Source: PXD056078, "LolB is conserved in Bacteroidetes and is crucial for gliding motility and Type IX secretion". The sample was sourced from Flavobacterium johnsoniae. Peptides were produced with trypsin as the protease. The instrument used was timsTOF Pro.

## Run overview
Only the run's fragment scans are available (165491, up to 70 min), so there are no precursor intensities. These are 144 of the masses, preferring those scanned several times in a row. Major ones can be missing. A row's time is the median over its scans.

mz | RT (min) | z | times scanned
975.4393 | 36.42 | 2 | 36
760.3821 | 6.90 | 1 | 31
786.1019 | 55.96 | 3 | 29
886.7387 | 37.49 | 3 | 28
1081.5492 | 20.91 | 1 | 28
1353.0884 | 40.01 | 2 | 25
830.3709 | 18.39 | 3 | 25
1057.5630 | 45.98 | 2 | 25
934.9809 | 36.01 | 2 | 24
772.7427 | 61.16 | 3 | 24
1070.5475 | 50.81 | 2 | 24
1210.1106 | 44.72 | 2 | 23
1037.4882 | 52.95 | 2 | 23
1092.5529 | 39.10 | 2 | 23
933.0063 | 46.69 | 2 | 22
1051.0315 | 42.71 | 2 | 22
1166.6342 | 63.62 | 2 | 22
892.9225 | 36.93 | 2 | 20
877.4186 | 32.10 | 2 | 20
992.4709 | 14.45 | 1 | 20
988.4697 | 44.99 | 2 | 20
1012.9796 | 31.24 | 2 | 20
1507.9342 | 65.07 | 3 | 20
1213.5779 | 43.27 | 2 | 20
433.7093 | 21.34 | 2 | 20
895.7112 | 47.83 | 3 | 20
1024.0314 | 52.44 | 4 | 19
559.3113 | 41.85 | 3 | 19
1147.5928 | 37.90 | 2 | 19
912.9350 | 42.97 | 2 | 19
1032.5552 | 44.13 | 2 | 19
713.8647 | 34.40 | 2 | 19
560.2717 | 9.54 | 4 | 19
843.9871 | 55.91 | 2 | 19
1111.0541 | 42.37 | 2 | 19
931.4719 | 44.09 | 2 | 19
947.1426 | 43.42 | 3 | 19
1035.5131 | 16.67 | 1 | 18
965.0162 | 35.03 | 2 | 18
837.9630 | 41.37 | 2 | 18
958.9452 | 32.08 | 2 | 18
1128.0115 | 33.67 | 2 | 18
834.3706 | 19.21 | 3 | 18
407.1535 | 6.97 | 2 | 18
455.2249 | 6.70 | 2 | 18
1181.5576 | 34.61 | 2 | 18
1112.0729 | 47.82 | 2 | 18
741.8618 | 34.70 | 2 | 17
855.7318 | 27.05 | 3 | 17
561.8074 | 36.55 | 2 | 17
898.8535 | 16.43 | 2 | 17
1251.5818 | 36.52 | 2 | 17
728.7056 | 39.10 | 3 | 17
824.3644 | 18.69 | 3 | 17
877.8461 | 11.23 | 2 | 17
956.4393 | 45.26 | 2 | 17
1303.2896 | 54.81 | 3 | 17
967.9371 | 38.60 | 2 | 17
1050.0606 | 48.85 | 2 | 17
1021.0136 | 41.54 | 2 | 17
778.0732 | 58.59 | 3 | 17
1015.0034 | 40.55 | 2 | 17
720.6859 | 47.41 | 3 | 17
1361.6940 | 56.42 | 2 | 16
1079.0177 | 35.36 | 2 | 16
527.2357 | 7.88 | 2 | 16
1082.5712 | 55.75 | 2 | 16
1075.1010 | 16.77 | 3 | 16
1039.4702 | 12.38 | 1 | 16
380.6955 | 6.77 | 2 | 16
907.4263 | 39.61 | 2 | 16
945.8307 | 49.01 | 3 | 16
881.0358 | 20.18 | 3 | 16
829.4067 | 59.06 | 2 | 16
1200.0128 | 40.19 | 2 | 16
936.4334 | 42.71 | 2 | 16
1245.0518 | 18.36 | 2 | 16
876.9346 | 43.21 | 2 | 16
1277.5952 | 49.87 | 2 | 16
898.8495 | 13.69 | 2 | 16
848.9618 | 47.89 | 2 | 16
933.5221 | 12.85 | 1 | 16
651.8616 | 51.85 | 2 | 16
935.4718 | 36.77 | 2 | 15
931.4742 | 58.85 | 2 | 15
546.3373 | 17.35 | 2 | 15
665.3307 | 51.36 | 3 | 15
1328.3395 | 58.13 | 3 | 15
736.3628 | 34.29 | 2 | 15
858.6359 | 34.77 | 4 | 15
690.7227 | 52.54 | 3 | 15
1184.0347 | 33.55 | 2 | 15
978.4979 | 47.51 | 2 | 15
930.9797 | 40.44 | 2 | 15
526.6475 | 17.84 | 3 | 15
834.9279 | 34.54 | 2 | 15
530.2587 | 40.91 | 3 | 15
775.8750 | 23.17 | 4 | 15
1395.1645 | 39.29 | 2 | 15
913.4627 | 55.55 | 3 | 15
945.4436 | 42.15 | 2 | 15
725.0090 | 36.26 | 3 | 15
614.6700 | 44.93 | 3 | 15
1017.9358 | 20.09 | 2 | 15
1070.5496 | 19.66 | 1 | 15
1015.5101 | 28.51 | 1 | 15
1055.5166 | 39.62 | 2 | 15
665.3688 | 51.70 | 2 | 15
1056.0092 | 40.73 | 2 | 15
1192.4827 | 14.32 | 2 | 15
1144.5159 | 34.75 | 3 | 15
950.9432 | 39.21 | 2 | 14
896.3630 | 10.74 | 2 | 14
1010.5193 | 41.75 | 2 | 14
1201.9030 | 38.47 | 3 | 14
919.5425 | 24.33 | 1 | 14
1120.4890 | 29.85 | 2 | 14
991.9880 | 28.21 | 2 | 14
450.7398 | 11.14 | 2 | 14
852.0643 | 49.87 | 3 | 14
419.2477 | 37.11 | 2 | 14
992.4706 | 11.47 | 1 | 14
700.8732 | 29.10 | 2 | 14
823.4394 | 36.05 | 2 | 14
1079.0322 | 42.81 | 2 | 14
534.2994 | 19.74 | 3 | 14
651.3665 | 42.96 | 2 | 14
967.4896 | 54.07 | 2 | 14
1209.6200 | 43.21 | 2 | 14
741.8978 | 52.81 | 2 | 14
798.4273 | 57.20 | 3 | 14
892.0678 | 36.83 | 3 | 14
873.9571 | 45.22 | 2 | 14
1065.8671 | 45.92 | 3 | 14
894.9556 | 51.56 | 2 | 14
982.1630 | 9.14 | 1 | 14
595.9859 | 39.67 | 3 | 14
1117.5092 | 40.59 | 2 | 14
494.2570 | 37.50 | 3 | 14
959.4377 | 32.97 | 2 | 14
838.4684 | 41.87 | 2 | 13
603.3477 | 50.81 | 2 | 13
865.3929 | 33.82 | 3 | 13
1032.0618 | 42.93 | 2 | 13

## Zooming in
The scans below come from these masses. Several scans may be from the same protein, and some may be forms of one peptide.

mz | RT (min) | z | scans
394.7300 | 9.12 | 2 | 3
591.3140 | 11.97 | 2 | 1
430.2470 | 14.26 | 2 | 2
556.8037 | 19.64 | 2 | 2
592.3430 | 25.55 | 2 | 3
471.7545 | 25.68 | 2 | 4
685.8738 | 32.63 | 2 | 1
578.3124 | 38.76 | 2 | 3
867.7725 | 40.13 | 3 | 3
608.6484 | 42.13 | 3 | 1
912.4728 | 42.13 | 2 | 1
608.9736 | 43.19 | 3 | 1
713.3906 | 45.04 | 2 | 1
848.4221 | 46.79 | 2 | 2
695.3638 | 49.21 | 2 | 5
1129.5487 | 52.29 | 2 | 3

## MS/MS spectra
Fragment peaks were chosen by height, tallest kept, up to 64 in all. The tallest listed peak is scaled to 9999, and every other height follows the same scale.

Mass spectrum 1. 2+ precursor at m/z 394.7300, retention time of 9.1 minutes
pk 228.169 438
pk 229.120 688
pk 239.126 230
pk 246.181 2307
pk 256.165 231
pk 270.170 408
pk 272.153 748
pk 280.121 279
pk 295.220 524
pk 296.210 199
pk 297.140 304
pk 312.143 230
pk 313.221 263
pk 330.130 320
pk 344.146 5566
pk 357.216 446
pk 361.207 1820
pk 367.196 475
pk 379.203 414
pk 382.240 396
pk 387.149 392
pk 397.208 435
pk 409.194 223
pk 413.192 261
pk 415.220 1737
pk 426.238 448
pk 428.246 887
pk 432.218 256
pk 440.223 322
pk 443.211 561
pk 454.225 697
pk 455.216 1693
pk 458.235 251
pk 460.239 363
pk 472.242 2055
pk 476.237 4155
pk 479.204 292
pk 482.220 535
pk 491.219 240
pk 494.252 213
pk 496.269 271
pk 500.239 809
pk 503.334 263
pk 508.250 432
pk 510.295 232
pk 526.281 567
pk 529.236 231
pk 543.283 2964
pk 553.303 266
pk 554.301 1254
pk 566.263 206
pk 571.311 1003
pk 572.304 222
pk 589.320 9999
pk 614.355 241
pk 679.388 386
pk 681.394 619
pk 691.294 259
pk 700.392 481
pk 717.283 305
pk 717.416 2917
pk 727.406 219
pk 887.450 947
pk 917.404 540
Identified fragments: y5 at 589.32, int LDD at 344.15, y4 at 476.24, b5 at 543.28, y6 at 717.42, y2 at 246.18, int KLDD at 472.24, y3 at 361.21, y5-H2O at 571.31, b4 at 428.25, int LD at 229.12, int LDDV at 443.21, y6-NH3 at 700.39, int KLD at 357.22, y2-H2O at 228.17, int DDV at 330.13, b3 at 313.22, y5-NH3 at 572.30
Top candidate: AKLDDVK
Probability: 99%
From: Hypothetical lipoprotein (Fjoh_2192, A5FHU7)

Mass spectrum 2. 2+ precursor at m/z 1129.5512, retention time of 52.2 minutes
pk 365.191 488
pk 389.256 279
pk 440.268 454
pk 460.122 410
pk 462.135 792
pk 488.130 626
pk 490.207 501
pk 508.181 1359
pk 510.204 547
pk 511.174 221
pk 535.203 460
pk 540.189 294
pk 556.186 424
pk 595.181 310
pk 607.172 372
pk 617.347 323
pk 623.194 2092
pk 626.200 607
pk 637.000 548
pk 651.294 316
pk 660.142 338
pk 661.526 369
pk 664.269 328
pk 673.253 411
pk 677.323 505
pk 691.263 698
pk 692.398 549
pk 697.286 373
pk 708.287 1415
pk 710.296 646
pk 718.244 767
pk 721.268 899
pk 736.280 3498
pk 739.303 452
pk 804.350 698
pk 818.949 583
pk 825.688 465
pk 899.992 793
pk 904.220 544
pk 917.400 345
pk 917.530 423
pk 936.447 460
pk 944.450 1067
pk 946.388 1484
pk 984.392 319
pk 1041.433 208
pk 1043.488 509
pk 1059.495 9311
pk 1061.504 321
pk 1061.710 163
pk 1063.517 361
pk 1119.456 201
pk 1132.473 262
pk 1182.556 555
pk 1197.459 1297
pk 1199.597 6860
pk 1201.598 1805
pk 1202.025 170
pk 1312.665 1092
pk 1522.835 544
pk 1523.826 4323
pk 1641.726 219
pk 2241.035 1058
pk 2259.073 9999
Identified fragments: b9 at 1059.50, y10 at 1199.60, b6 at 736.28, b5 at 623.19, a6 at 708.29, y11 at 1312.67, y15++ at 899.99, y10-NH3 at 1182.56, y13 at 1522.84, b4 at 460.12, y18-NH3++ at 1063.52, y5 at 617.35, y3 at 389.26, b14 at 1641.73
Top candidate: DNDDYLPLIPANNWNNTIR
Probability: 45%
Close rivals: DNDDYLPLIPANNWNNTLR [45%]
Leucine and isoleucine cannot be told apart here.
From: SusC-like TonB-dependent receptor (Fjoh_1314, A5FKB8)

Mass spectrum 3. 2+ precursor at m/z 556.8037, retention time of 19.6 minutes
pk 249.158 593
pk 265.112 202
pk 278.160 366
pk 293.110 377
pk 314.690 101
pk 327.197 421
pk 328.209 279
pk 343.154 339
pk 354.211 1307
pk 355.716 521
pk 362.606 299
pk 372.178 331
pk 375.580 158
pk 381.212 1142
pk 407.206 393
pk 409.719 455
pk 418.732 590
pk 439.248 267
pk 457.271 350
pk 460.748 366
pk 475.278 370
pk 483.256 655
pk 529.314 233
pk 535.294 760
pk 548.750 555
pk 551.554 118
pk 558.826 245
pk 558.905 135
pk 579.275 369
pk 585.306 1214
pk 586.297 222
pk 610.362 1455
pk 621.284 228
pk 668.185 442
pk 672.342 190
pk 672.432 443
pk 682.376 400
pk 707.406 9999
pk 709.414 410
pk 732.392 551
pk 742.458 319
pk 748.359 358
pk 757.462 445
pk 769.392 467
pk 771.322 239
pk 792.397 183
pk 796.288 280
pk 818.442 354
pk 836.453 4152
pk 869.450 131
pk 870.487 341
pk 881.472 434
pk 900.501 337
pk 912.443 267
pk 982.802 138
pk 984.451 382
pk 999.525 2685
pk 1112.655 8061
Identified fragments: y6 at 707.41, y7 at 836.45, y8 at 999.53, y5 at 610.36, y6++ at 354.21, y3 at 381.21, a2 at 249.16, y7++ at 418.73, b6 at 732.39, y7-H2O++ at 409.72, y7-H2O at 818.44, b5-H2O at 586.30
Top candidate: LYEPTKFSK
Probability: 99%
From: Hypothetical lipoprotein (Fjoh_2192, A5FHU7)

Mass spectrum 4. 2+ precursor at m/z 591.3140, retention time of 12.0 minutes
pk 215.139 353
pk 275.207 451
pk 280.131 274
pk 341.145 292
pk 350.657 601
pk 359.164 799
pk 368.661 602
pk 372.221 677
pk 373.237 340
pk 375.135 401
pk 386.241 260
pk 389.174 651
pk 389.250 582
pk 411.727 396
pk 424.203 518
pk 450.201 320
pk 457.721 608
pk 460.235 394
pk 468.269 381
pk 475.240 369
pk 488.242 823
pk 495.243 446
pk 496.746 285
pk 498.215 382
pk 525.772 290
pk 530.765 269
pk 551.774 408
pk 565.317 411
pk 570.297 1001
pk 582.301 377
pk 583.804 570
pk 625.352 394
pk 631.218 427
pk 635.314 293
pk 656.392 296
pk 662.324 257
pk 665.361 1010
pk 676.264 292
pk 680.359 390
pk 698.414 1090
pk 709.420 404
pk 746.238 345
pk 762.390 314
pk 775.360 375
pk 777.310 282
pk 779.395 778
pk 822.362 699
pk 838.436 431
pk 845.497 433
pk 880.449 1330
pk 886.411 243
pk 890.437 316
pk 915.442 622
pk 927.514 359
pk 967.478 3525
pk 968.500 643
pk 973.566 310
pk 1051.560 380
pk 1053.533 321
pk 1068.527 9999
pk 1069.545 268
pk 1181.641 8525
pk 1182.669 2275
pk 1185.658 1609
Identified fragments: y9 at 1068.53, y8 at 967.48, y7 at 880.45, y5 at 665.36, y6 at 779.40, y3-NH3 at 372.22, y3 at 389.25, y2 at 275.21, p-H2O++ at 582.30, b7-H2O at 775.36, y8-H2O++ at 475.24, b2 at 215.14
Top candidate: ITSTNFENKK
Probability: 99%
From: Transcriptional regulator, HxlR family (Fjoh_3816, A5FD94)

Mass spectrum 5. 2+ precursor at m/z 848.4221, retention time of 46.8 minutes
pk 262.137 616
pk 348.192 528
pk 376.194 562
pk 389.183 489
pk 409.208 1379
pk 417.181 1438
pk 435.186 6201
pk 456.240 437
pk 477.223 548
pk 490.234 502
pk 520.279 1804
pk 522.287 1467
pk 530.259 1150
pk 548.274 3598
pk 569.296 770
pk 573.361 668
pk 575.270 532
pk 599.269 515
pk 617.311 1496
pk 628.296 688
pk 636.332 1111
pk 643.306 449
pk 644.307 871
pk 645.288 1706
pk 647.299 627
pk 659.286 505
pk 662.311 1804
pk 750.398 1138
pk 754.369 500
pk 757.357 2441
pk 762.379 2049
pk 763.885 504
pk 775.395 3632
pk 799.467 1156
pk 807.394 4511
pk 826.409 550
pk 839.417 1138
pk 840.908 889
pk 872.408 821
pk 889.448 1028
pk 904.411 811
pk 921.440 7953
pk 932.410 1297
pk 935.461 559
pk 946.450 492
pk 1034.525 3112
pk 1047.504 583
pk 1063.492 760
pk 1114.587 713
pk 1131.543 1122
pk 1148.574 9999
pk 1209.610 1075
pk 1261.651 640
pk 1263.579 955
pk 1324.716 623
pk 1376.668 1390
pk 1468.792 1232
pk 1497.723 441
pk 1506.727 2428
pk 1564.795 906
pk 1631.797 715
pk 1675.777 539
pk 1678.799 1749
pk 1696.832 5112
Identified fragments: y10 at 1148.57, y8 at 921.44, b4 at 435.19, y7 at 807.39, b7 at 775.40, b5 at 548.27, y9 at 1034.53, y13-NH3 at 1506.73, y13++ at 762.38, a5 at 520.28, b6 at 662.31, b6-NH3 at 645.29, y4 at 522.29, b4-H2O at 417.18, y12 at 1376.67, y3 at 409.21, b5-H2O at 530.26, p-H2O++ at 839.42, y10-NH3 at 1131.54, y5 at 636.33, b8 at 889.45, b6-H2O at 644.31, b8-NH3 at 872.41, y8-NH3 at 904.41, y11 at 1261.65, y2 at 262.14, b9 at 946.45
Top candidate: TAFDINLNGNNLFDK
Probability: 99%
From: SusC-like TonB-dependent receptor (Fjoh_1314, A5FKB8)

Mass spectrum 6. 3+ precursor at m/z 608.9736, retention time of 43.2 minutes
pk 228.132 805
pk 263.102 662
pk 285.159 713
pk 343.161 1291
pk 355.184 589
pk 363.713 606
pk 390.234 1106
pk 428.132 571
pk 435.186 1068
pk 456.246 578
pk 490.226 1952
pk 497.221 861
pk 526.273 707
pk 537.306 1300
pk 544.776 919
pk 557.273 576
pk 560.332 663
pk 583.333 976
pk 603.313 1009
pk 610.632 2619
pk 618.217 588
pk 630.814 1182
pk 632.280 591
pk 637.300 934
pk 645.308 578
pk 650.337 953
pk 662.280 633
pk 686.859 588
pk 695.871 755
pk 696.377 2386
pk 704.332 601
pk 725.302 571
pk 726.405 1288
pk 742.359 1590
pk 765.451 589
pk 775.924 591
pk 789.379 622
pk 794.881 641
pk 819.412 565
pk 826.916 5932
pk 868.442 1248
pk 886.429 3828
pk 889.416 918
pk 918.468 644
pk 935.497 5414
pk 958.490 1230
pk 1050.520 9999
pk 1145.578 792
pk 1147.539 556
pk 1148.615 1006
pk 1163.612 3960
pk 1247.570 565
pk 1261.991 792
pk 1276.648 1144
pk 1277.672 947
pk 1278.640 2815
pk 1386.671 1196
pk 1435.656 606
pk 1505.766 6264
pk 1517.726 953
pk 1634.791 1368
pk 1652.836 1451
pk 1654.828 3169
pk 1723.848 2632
Compared with scan 5, this peptide measures about 129.07 Da heavier. Shared peaks include that scan's b4. Moved by the same mass, divided by the ion's charge: that scan's y8 to 1050.52 (y9 here), y9 to 1163.61 (y10 here), y12 to 1505.77 (y13 here), y13++ to 826.92 (y14++ here).
Identified fragments: y9 at 1050.52, y13 at 1505.77, y14++ at 826.92, y8 at 935.50, y10 at 1163.61, y15 at 1723.85, y14 at 1652.84, y14-H2O at 1634.79, y4 at 537.31, int DIN at 343.16, y11-NH3++ at 630.81, y3 at 390.23, b4 at 435.19, y11 at 1277.67, y10-H2O at 1145.58, y12++ at 695.87, int FD at 263.10, y8-NH3 at 918.47, y12-H2O++ at 686.86, int DINL at 456.25
Top candidate: TAFDINLN(+0.98)GNNLFDKK
Probability: 99%
From: SusC-like TonB-dependent receptor (Fjoh_1314, A5FKB8)

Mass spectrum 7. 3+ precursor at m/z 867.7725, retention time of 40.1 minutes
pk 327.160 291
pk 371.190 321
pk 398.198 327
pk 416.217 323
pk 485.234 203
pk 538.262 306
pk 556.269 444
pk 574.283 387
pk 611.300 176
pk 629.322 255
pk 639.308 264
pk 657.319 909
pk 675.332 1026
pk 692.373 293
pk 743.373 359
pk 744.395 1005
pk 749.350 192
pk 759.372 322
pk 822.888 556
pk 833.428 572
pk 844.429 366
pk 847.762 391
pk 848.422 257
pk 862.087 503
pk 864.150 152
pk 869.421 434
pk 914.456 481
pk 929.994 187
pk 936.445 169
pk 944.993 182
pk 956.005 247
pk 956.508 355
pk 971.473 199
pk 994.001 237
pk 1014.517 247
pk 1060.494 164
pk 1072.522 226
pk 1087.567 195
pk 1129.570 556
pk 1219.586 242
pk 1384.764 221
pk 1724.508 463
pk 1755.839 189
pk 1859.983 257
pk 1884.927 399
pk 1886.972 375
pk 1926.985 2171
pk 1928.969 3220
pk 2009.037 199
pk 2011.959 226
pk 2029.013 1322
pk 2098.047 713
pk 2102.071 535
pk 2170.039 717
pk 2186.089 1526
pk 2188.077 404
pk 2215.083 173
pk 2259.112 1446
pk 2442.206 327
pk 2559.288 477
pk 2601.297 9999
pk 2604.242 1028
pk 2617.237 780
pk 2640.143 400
Identified fragments: no ion series assigned
Top candidate: not identified

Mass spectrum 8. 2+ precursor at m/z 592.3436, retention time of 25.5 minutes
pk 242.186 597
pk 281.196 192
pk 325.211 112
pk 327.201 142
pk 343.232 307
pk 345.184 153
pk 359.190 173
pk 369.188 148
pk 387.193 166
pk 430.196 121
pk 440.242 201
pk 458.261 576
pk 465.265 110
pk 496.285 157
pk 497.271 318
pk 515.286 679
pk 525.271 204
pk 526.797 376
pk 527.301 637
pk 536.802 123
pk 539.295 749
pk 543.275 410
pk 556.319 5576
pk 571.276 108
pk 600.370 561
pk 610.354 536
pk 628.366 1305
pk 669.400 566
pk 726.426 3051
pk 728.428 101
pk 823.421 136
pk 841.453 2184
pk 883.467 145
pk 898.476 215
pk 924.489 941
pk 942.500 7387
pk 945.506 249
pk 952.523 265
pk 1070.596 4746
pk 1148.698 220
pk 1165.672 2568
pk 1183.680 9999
Identified fragments: p at 1183.68, y9 at 942.50, y5 at 556.32, y10 at 1070.60, y7 at 726.43, y8 at 841.45, b6 at 628.37, y9-H2O at 924.49, y5-NH3 at 539.30, b5 at 515.29, b2 at 242.19, b4 at 458.26, y6 at 669.40, a6 at 600.37, b6-H2O at 610.35, y10-H2O++ at 526.80, b5-H2O at 497.27, b3 at 343.23, b10-H2O++ at 496.29
Top candidate: LKTDGIPNIGR
Probability: 99%
From: SusC-like TonB-dependent receptor (Fjoh_1314, A5FKB8)

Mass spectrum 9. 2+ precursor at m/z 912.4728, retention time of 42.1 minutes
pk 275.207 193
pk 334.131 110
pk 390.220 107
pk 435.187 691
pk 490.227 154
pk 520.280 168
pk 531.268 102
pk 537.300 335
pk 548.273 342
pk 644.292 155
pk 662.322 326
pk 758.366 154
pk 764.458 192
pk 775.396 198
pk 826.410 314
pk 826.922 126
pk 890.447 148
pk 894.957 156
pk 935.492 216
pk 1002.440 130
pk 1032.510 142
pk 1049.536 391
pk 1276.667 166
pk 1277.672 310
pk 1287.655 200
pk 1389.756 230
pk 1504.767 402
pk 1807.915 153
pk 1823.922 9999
Relative to scan 6, the neutral mass is about 0.97 Da lighter. Recurring here: that scan's b4, y4 and y8. Moved by the same mass: scan 6's y9 to 1049.54, y13 to 1504.77.
Identified fragments: p at 1823.92, b4 at 435.19, y13 at 1504.77, y9 at 1049.54, b5 at 548.27, y4 at 537.30, b6 at 662.32, y14++ at 826.41, y12 at 1389.76, y8 at 935.49, b12 at 1287.66, b7 at 775.40, y2 at 275.21, y4-NH3 at 520.28, y11 at 1276.67, b6-H2O at 644.29, b7-NH3 at 758.37, int FDIN at 490.23, y9-NH3 at 1032.51
Top candidate: TAFDINLNGNNLFDKK
Probability: 99%
From: SusC-like TonB-dependent receptor (Fjoh_1314, A5FKB8)

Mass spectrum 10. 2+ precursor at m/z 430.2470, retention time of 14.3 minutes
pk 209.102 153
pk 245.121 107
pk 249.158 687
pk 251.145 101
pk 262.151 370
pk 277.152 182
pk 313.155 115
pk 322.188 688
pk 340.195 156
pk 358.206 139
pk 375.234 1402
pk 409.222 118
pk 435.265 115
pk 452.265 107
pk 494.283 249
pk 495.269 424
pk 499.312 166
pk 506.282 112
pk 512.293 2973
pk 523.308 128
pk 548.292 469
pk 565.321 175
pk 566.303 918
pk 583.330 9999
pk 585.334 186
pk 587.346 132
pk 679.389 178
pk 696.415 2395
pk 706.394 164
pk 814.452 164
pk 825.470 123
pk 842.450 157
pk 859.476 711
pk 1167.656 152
Identified fragments: y5 at 583.33, y4 at 512.29, y6 at 696.42, y3 at 375.23, y5-NH3 at 566.30, p at 859.48, int IAH at 322.19, a2 at 249.16, y4-NH3 at 495.27, y2 at 262.15, y4-H2O at 494.28, b2 at 277.15, y6-NH3 at 679.39, y5-H2O at 565.32, y6-NH3++ at 340.20, int AH at 209.10, y3-NH3 at 358.21, int AHLS at 409.22, y2-NH3 at 245.12
Top candidate: YIAHLSR
Probability: 99%
From: SusC-like TonB-dependent receptor (Fjoh_1314, A5FKB8)

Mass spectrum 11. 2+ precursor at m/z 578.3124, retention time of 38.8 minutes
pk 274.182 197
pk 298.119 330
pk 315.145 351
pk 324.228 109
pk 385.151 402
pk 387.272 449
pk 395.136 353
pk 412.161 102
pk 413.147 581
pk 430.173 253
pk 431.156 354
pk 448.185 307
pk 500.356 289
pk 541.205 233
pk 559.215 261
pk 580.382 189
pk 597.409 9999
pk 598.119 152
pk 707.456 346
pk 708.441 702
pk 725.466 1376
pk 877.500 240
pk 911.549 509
Identified fragments: y5 at 597.41, y6 at 725.47, y6-NH3 at 708.44, b3-H2O at 413.15, y7 at 911.55, y3 at 387.27, b3 at 431.16, int WQ at 315.15, y4 at 500.36, b4 at 559.22, int DWQ at 430.17, b4-H2O at 541.21, y5-NH3 at 580.38, int PIL at 324.23
Top candidate: EDWQPILVR
Probability: 99%
From: Hypothetical lipoprotein (Fjoh_2192, A5FHU7)

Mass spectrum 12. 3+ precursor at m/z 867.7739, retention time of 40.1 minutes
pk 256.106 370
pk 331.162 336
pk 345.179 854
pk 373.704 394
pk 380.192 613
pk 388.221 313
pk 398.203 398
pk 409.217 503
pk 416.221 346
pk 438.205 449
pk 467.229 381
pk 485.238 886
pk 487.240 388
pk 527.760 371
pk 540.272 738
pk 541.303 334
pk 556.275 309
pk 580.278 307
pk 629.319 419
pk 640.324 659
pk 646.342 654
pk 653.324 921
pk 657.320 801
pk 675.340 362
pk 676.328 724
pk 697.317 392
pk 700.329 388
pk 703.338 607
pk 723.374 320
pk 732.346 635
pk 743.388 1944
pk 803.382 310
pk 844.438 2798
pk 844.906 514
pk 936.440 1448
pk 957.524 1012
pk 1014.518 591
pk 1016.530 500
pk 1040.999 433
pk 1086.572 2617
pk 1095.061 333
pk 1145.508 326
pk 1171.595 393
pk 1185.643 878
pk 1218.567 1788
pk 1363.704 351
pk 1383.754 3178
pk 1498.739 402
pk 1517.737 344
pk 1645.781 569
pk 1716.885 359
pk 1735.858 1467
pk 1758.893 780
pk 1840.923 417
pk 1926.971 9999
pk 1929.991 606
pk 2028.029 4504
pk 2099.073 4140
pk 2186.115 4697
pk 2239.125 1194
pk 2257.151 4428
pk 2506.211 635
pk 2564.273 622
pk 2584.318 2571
Identified fragments: no ion series assigned
Top candidate: no confident match

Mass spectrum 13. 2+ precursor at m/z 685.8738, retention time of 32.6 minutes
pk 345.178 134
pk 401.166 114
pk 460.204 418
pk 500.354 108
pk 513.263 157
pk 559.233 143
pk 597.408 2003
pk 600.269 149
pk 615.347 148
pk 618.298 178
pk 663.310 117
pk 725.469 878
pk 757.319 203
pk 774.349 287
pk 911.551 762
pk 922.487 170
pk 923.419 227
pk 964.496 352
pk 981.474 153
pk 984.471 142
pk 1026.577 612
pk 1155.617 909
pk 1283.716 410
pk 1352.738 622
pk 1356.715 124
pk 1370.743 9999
Against scan 11, this peptide measures about 215.12 Da heavier. Shared peaks include that scan's y4, y5, y6 and y7. Shifted by that mass: scan 11's b4 to 774.35 (b6 here).
Identified fragments: p at 1370.74, y5 at 597.41, y9 at 1155.62, y6 at 725.47, y7 at 911.55, y8 at 1026.58, b4 at 460.20, y10 at 1283.72, b6 at 774.35, b6-NH3 at 757.32, b8 at 984.47, b3 at 345.18, y4 at 500.35
Top candidate: SKEDWQPILVR
Probability: 99%
From: Hypothetical lipoprotein (Fjoh_2192, A5FHU7)

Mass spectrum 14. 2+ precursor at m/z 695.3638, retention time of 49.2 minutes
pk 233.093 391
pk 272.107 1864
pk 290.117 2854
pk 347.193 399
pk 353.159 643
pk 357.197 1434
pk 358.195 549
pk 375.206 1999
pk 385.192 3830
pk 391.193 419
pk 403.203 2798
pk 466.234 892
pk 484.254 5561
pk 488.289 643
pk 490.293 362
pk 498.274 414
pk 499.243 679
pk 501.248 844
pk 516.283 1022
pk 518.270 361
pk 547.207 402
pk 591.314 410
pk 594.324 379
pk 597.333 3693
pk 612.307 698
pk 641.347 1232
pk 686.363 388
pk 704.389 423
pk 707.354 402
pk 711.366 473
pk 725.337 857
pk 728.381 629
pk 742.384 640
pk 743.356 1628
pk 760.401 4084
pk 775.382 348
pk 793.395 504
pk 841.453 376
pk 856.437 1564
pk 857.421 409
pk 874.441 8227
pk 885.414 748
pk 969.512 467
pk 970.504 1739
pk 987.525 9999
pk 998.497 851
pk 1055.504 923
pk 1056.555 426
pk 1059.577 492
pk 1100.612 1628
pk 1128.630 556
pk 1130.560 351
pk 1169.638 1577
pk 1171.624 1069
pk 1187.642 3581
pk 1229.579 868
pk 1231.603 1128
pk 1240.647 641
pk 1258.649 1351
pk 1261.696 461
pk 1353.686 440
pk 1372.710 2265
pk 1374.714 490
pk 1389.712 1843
Identified fragments: y8 at 987.53, y7 at 874.44, y4 at 484.25, y6 at 760.40, b4-H2O at 385.19, y5 at 597.33, y10 at 1187.64, b3 at 290.12, b4 at 403.20, a4 at 375.21, b3-H2O at 272.11, p at 1389.71, y8-NH3 at 970.50, y9 at 1100.61, y10-H2O at 1169.64, y7-H2O at 856.44, b5 at 516.28, y4-H2O at 466.23, int YIHS at 501.25, b6-H2O at 612.31, a5 at 488.29, int HSQ at 353.16, y6-H2O at 742.38, b7 at 793.40, y8-H2O at 969.51, b5-H2O at 498.27, y7-NH3 at 857.42, y3 at 347.19, p-H2O++ at 686.36, y10++ at 594.32, b10 at 1130.56, b7-H2O at 775.38
Top candidate: MASIINYIHSQL
Probability: 99%
From: Hypothetical lipoprotein (Fjoh_2192, A5FHU7)

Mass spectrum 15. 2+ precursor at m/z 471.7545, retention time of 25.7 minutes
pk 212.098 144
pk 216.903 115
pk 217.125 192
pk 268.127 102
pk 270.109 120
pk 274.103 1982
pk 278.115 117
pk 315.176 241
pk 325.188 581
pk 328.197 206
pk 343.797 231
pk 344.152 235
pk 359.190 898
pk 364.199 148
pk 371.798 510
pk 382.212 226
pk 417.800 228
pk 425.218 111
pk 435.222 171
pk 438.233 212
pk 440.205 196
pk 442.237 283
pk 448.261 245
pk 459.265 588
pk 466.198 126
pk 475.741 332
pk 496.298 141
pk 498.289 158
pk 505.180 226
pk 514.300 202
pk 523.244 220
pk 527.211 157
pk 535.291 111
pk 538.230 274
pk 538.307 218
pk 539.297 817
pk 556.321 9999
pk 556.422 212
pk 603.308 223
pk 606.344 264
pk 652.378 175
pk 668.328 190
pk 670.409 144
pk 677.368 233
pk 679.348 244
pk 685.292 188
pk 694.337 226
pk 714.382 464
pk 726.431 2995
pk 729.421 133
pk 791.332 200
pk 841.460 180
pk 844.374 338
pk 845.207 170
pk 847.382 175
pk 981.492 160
Compared with scan 8, the neutral mass is about 241.18 Da lighter. Shared peaks include scan 8's y5, y7 and y8. Shifted by that mass: scan 8's b5 to 274.10 (b3 here).
Identified fragments: y5 at 556.32, y7 at 726.43, b3 at 274.10, y5-NH3 at 539.30, y4 at 459.27, int IPN at 325.19, y4-NH3 at 442.24, int GIPN at 382.21, b7-NH3 at 694.34, y3-NH3 at 328.20, y8 at 841.46, y6-NH3 at 652.38
Top candidate: TDGIPNIGR
Probability: 99%
From: SusC-like TonB-dependent receptor (Fjoh_1314, A5FKB8)

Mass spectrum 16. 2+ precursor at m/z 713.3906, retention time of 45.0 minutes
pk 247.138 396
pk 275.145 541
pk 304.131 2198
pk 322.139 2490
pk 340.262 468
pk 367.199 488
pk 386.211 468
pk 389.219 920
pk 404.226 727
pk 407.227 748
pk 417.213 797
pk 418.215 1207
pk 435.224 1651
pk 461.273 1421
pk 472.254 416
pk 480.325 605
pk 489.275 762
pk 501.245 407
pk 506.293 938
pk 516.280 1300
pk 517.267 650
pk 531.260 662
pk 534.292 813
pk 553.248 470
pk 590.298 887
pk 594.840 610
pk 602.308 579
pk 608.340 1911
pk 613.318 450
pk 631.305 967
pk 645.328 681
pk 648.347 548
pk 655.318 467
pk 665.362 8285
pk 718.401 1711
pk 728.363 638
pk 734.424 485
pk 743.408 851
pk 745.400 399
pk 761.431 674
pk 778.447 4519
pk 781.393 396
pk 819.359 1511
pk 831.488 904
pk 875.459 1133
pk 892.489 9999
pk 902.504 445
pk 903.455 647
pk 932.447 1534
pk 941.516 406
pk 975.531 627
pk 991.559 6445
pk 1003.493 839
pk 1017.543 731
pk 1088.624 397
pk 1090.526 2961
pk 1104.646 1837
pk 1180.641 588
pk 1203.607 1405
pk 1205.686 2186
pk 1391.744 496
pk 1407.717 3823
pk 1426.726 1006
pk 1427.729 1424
Identified fragments: y9 at 892.49, y7 at 665.36, y10 at 991.56, y8 at 778.45, b3 at 322.14, b3-H2O at 304.13, y12 at 1205.69, y6 at 608.34, y11 at 1104.65, b4 at 435.22, y5 at 461.27, b5-H2O at 516.28, y9-NH3 at 875.46, b6-NH3 at 631.31, b7-H2O at 743.41, b5 at 534.29, b4-H2O at 417.21, a4 at 407.23, y12-NH3++ at 594.84
Top candidate: GYTLVNLGFGGTVK
Probability: 99%
From: SusC-like TonB-dependent receptor (Fjoh_1314, A5FKB8)

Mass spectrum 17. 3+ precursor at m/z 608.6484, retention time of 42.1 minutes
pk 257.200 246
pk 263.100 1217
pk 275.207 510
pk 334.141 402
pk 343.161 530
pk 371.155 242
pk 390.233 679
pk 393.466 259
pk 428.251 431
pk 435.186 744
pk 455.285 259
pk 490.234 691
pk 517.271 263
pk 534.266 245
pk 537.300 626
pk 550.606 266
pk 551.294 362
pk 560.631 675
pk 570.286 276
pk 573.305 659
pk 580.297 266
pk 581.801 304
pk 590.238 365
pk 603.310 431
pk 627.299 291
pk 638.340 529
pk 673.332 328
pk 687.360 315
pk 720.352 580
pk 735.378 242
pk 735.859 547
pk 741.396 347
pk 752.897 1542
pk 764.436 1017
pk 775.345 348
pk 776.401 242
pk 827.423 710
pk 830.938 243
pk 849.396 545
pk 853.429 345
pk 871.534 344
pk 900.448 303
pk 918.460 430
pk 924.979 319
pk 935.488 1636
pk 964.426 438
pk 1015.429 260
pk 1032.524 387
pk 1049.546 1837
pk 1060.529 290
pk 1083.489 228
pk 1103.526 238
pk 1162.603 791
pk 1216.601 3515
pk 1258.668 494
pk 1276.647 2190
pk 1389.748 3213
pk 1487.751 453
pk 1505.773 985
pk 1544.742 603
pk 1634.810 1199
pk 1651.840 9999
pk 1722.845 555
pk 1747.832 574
The same neutral mass as scan 9, at another charge and at about the same time. Shared peaks include scan 9's b4, y2, y4, y8, y9, y11 and y12.
Identified fragments: y14 at 1651.84, y12 at 1389.75, y11 at 1276.65, y9 at 1049.55, y8 at 935.49, y13++ at 752.90, int FD at 263.10, y14-NH3 at 1634.81, y6 at 764.44, y10 at 1162.60, b4 at 435.19, y3 at 390.23, y10-NH3++ at 573.31, y4 at 537.30, int DIN at 343.16, y2 at 275.21, y11-H2O at 1258.67, y13-NH3 at 1487.75, y8-NH3 at 918.46, int AFD at 334.14, y9-NH3 at 1032.52, y15-NH3++ at 853.43
Top candidate: TAFDINLNGNNLFDKK
Probability: 99%
From: SusC-like TonB-dependent receptor (Fjoh_1314, A5FKB8)

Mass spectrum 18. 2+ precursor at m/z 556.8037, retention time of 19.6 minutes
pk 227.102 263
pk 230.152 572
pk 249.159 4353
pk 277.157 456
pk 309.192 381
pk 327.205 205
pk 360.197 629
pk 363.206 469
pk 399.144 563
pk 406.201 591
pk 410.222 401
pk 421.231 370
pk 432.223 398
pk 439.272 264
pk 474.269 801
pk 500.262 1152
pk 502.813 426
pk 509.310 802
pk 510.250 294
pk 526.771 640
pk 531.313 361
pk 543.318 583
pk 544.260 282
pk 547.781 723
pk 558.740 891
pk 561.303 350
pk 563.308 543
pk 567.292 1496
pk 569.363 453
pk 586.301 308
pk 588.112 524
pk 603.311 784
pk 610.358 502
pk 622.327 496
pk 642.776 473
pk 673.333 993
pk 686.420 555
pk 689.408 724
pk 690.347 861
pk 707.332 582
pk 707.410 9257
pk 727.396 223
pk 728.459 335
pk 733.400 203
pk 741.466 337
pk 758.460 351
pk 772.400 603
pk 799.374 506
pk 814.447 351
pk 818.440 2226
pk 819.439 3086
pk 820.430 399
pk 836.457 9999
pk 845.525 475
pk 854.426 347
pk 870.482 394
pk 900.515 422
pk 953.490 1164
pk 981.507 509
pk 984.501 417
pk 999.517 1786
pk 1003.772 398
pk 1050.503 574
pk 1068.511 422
The same precursor as scan 3 and at about the same time. Recurring here: scan 3's y5, y6, y7 and y8.
Identified fragments: y7 at 836.46, y6 at 707.41, a2 at 249.16, y7-H2O at 818.44, y8 at 999.52, y8++ at 500.26, y4 at 509.31, int PTKF at 474.27, b3 at 406.20, int TK at 230.15, y8-H2O at 981.51, y5 at 610.36, y3-H2O at 363.21, b2 at 277.16, y7-NH3++ at 410.22, int PTK-H2O at 309.19, int PTKFS at 561.30, int EP at 227.10, int PTK at 327.21
Top candidate: LYEPTKFSK
Probability: 99%
From: Hypothetical lipoprotein (Fjoh_2192, A5FHU7)

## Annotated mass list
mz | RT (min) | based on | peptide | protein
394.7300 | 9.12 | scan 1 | AKLDDVK | Hypothetical lipoprotein (A5FHU7)
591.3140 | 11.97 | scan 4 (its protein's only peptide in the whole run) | ITSTNFENKK | Transcriptional regulator, HxlR family (A5FD94) (rests on one peptide)
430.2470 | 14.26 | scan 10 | YIAHLSR | SusC-like TonB-dependent receptor (A5FKB8)
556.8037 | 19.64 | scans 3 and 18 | LYEPTKFSK | Hypothetical lipoprotein (A5FHU7)
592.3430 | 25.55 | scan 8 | LKTDGIPNIGR | SusC-like TonB-dependent receptor (A5FKB8)
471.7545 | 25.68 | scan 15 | TDGIPNIGR | SusC-like TonB-dependent receptor (A5FKB8)
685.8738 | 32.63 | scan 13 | SKEDWQPILVR | Hypothetical lipoprotein (A5FHU7)
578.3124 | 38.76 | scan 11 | EDWQPILVR | Hypothetical lipoprotein (A5FHU7)
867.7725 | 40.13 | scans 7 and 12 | unknown | -
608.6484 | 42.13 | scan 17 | TAFDINLNGNNLFDKK | SusC-like TonB-dependent receptor (A5FKB8)
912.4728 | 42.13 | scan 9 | TAFDINLNGNNLFDKK | SusC-like TonB-dependent receptor (A5FKB8)
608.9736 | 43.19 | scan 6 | TAFDINLN(+0.98)GNNLFDKK | SusC-like TonB-dependent receptor (A5FKB8)
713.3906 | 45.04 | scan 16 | GYTLVNLGFGGTVK | SusC-like TonB-dependent receptor (A5FKB8)
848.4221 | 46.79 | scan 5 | TAFDINLNGNNLFDK | SusC-like TonB-dependent receptor (A5FKB8)
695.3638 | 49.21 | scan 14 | MASIINYIHSQL | Hypothetical lipoprotein (A5FHU7)
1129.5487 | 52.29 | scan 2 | DNDDYLPLIPANNWNNTIR (I or L uncertain) | SusC-like TonB-dependent receptor (A5FKB8)

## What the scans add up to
- Scans 1, 3, 11, 13, 14 and 18: 5 peptides of Hypothetical lipoprotein (Fjoh_2192, A5FHU7). These scans cover residues 62-79 and 84-102 of its 102 residues.
- Scans 2, 5, 6, 8, 9, 10, 15, 16 and 17: 7 peptides of SusC-like TonB-dependent receptor (Fjoh_1314, A5FKB8). These scans cover residues 621-639, 675-688 and 692-725 of its 735 residues.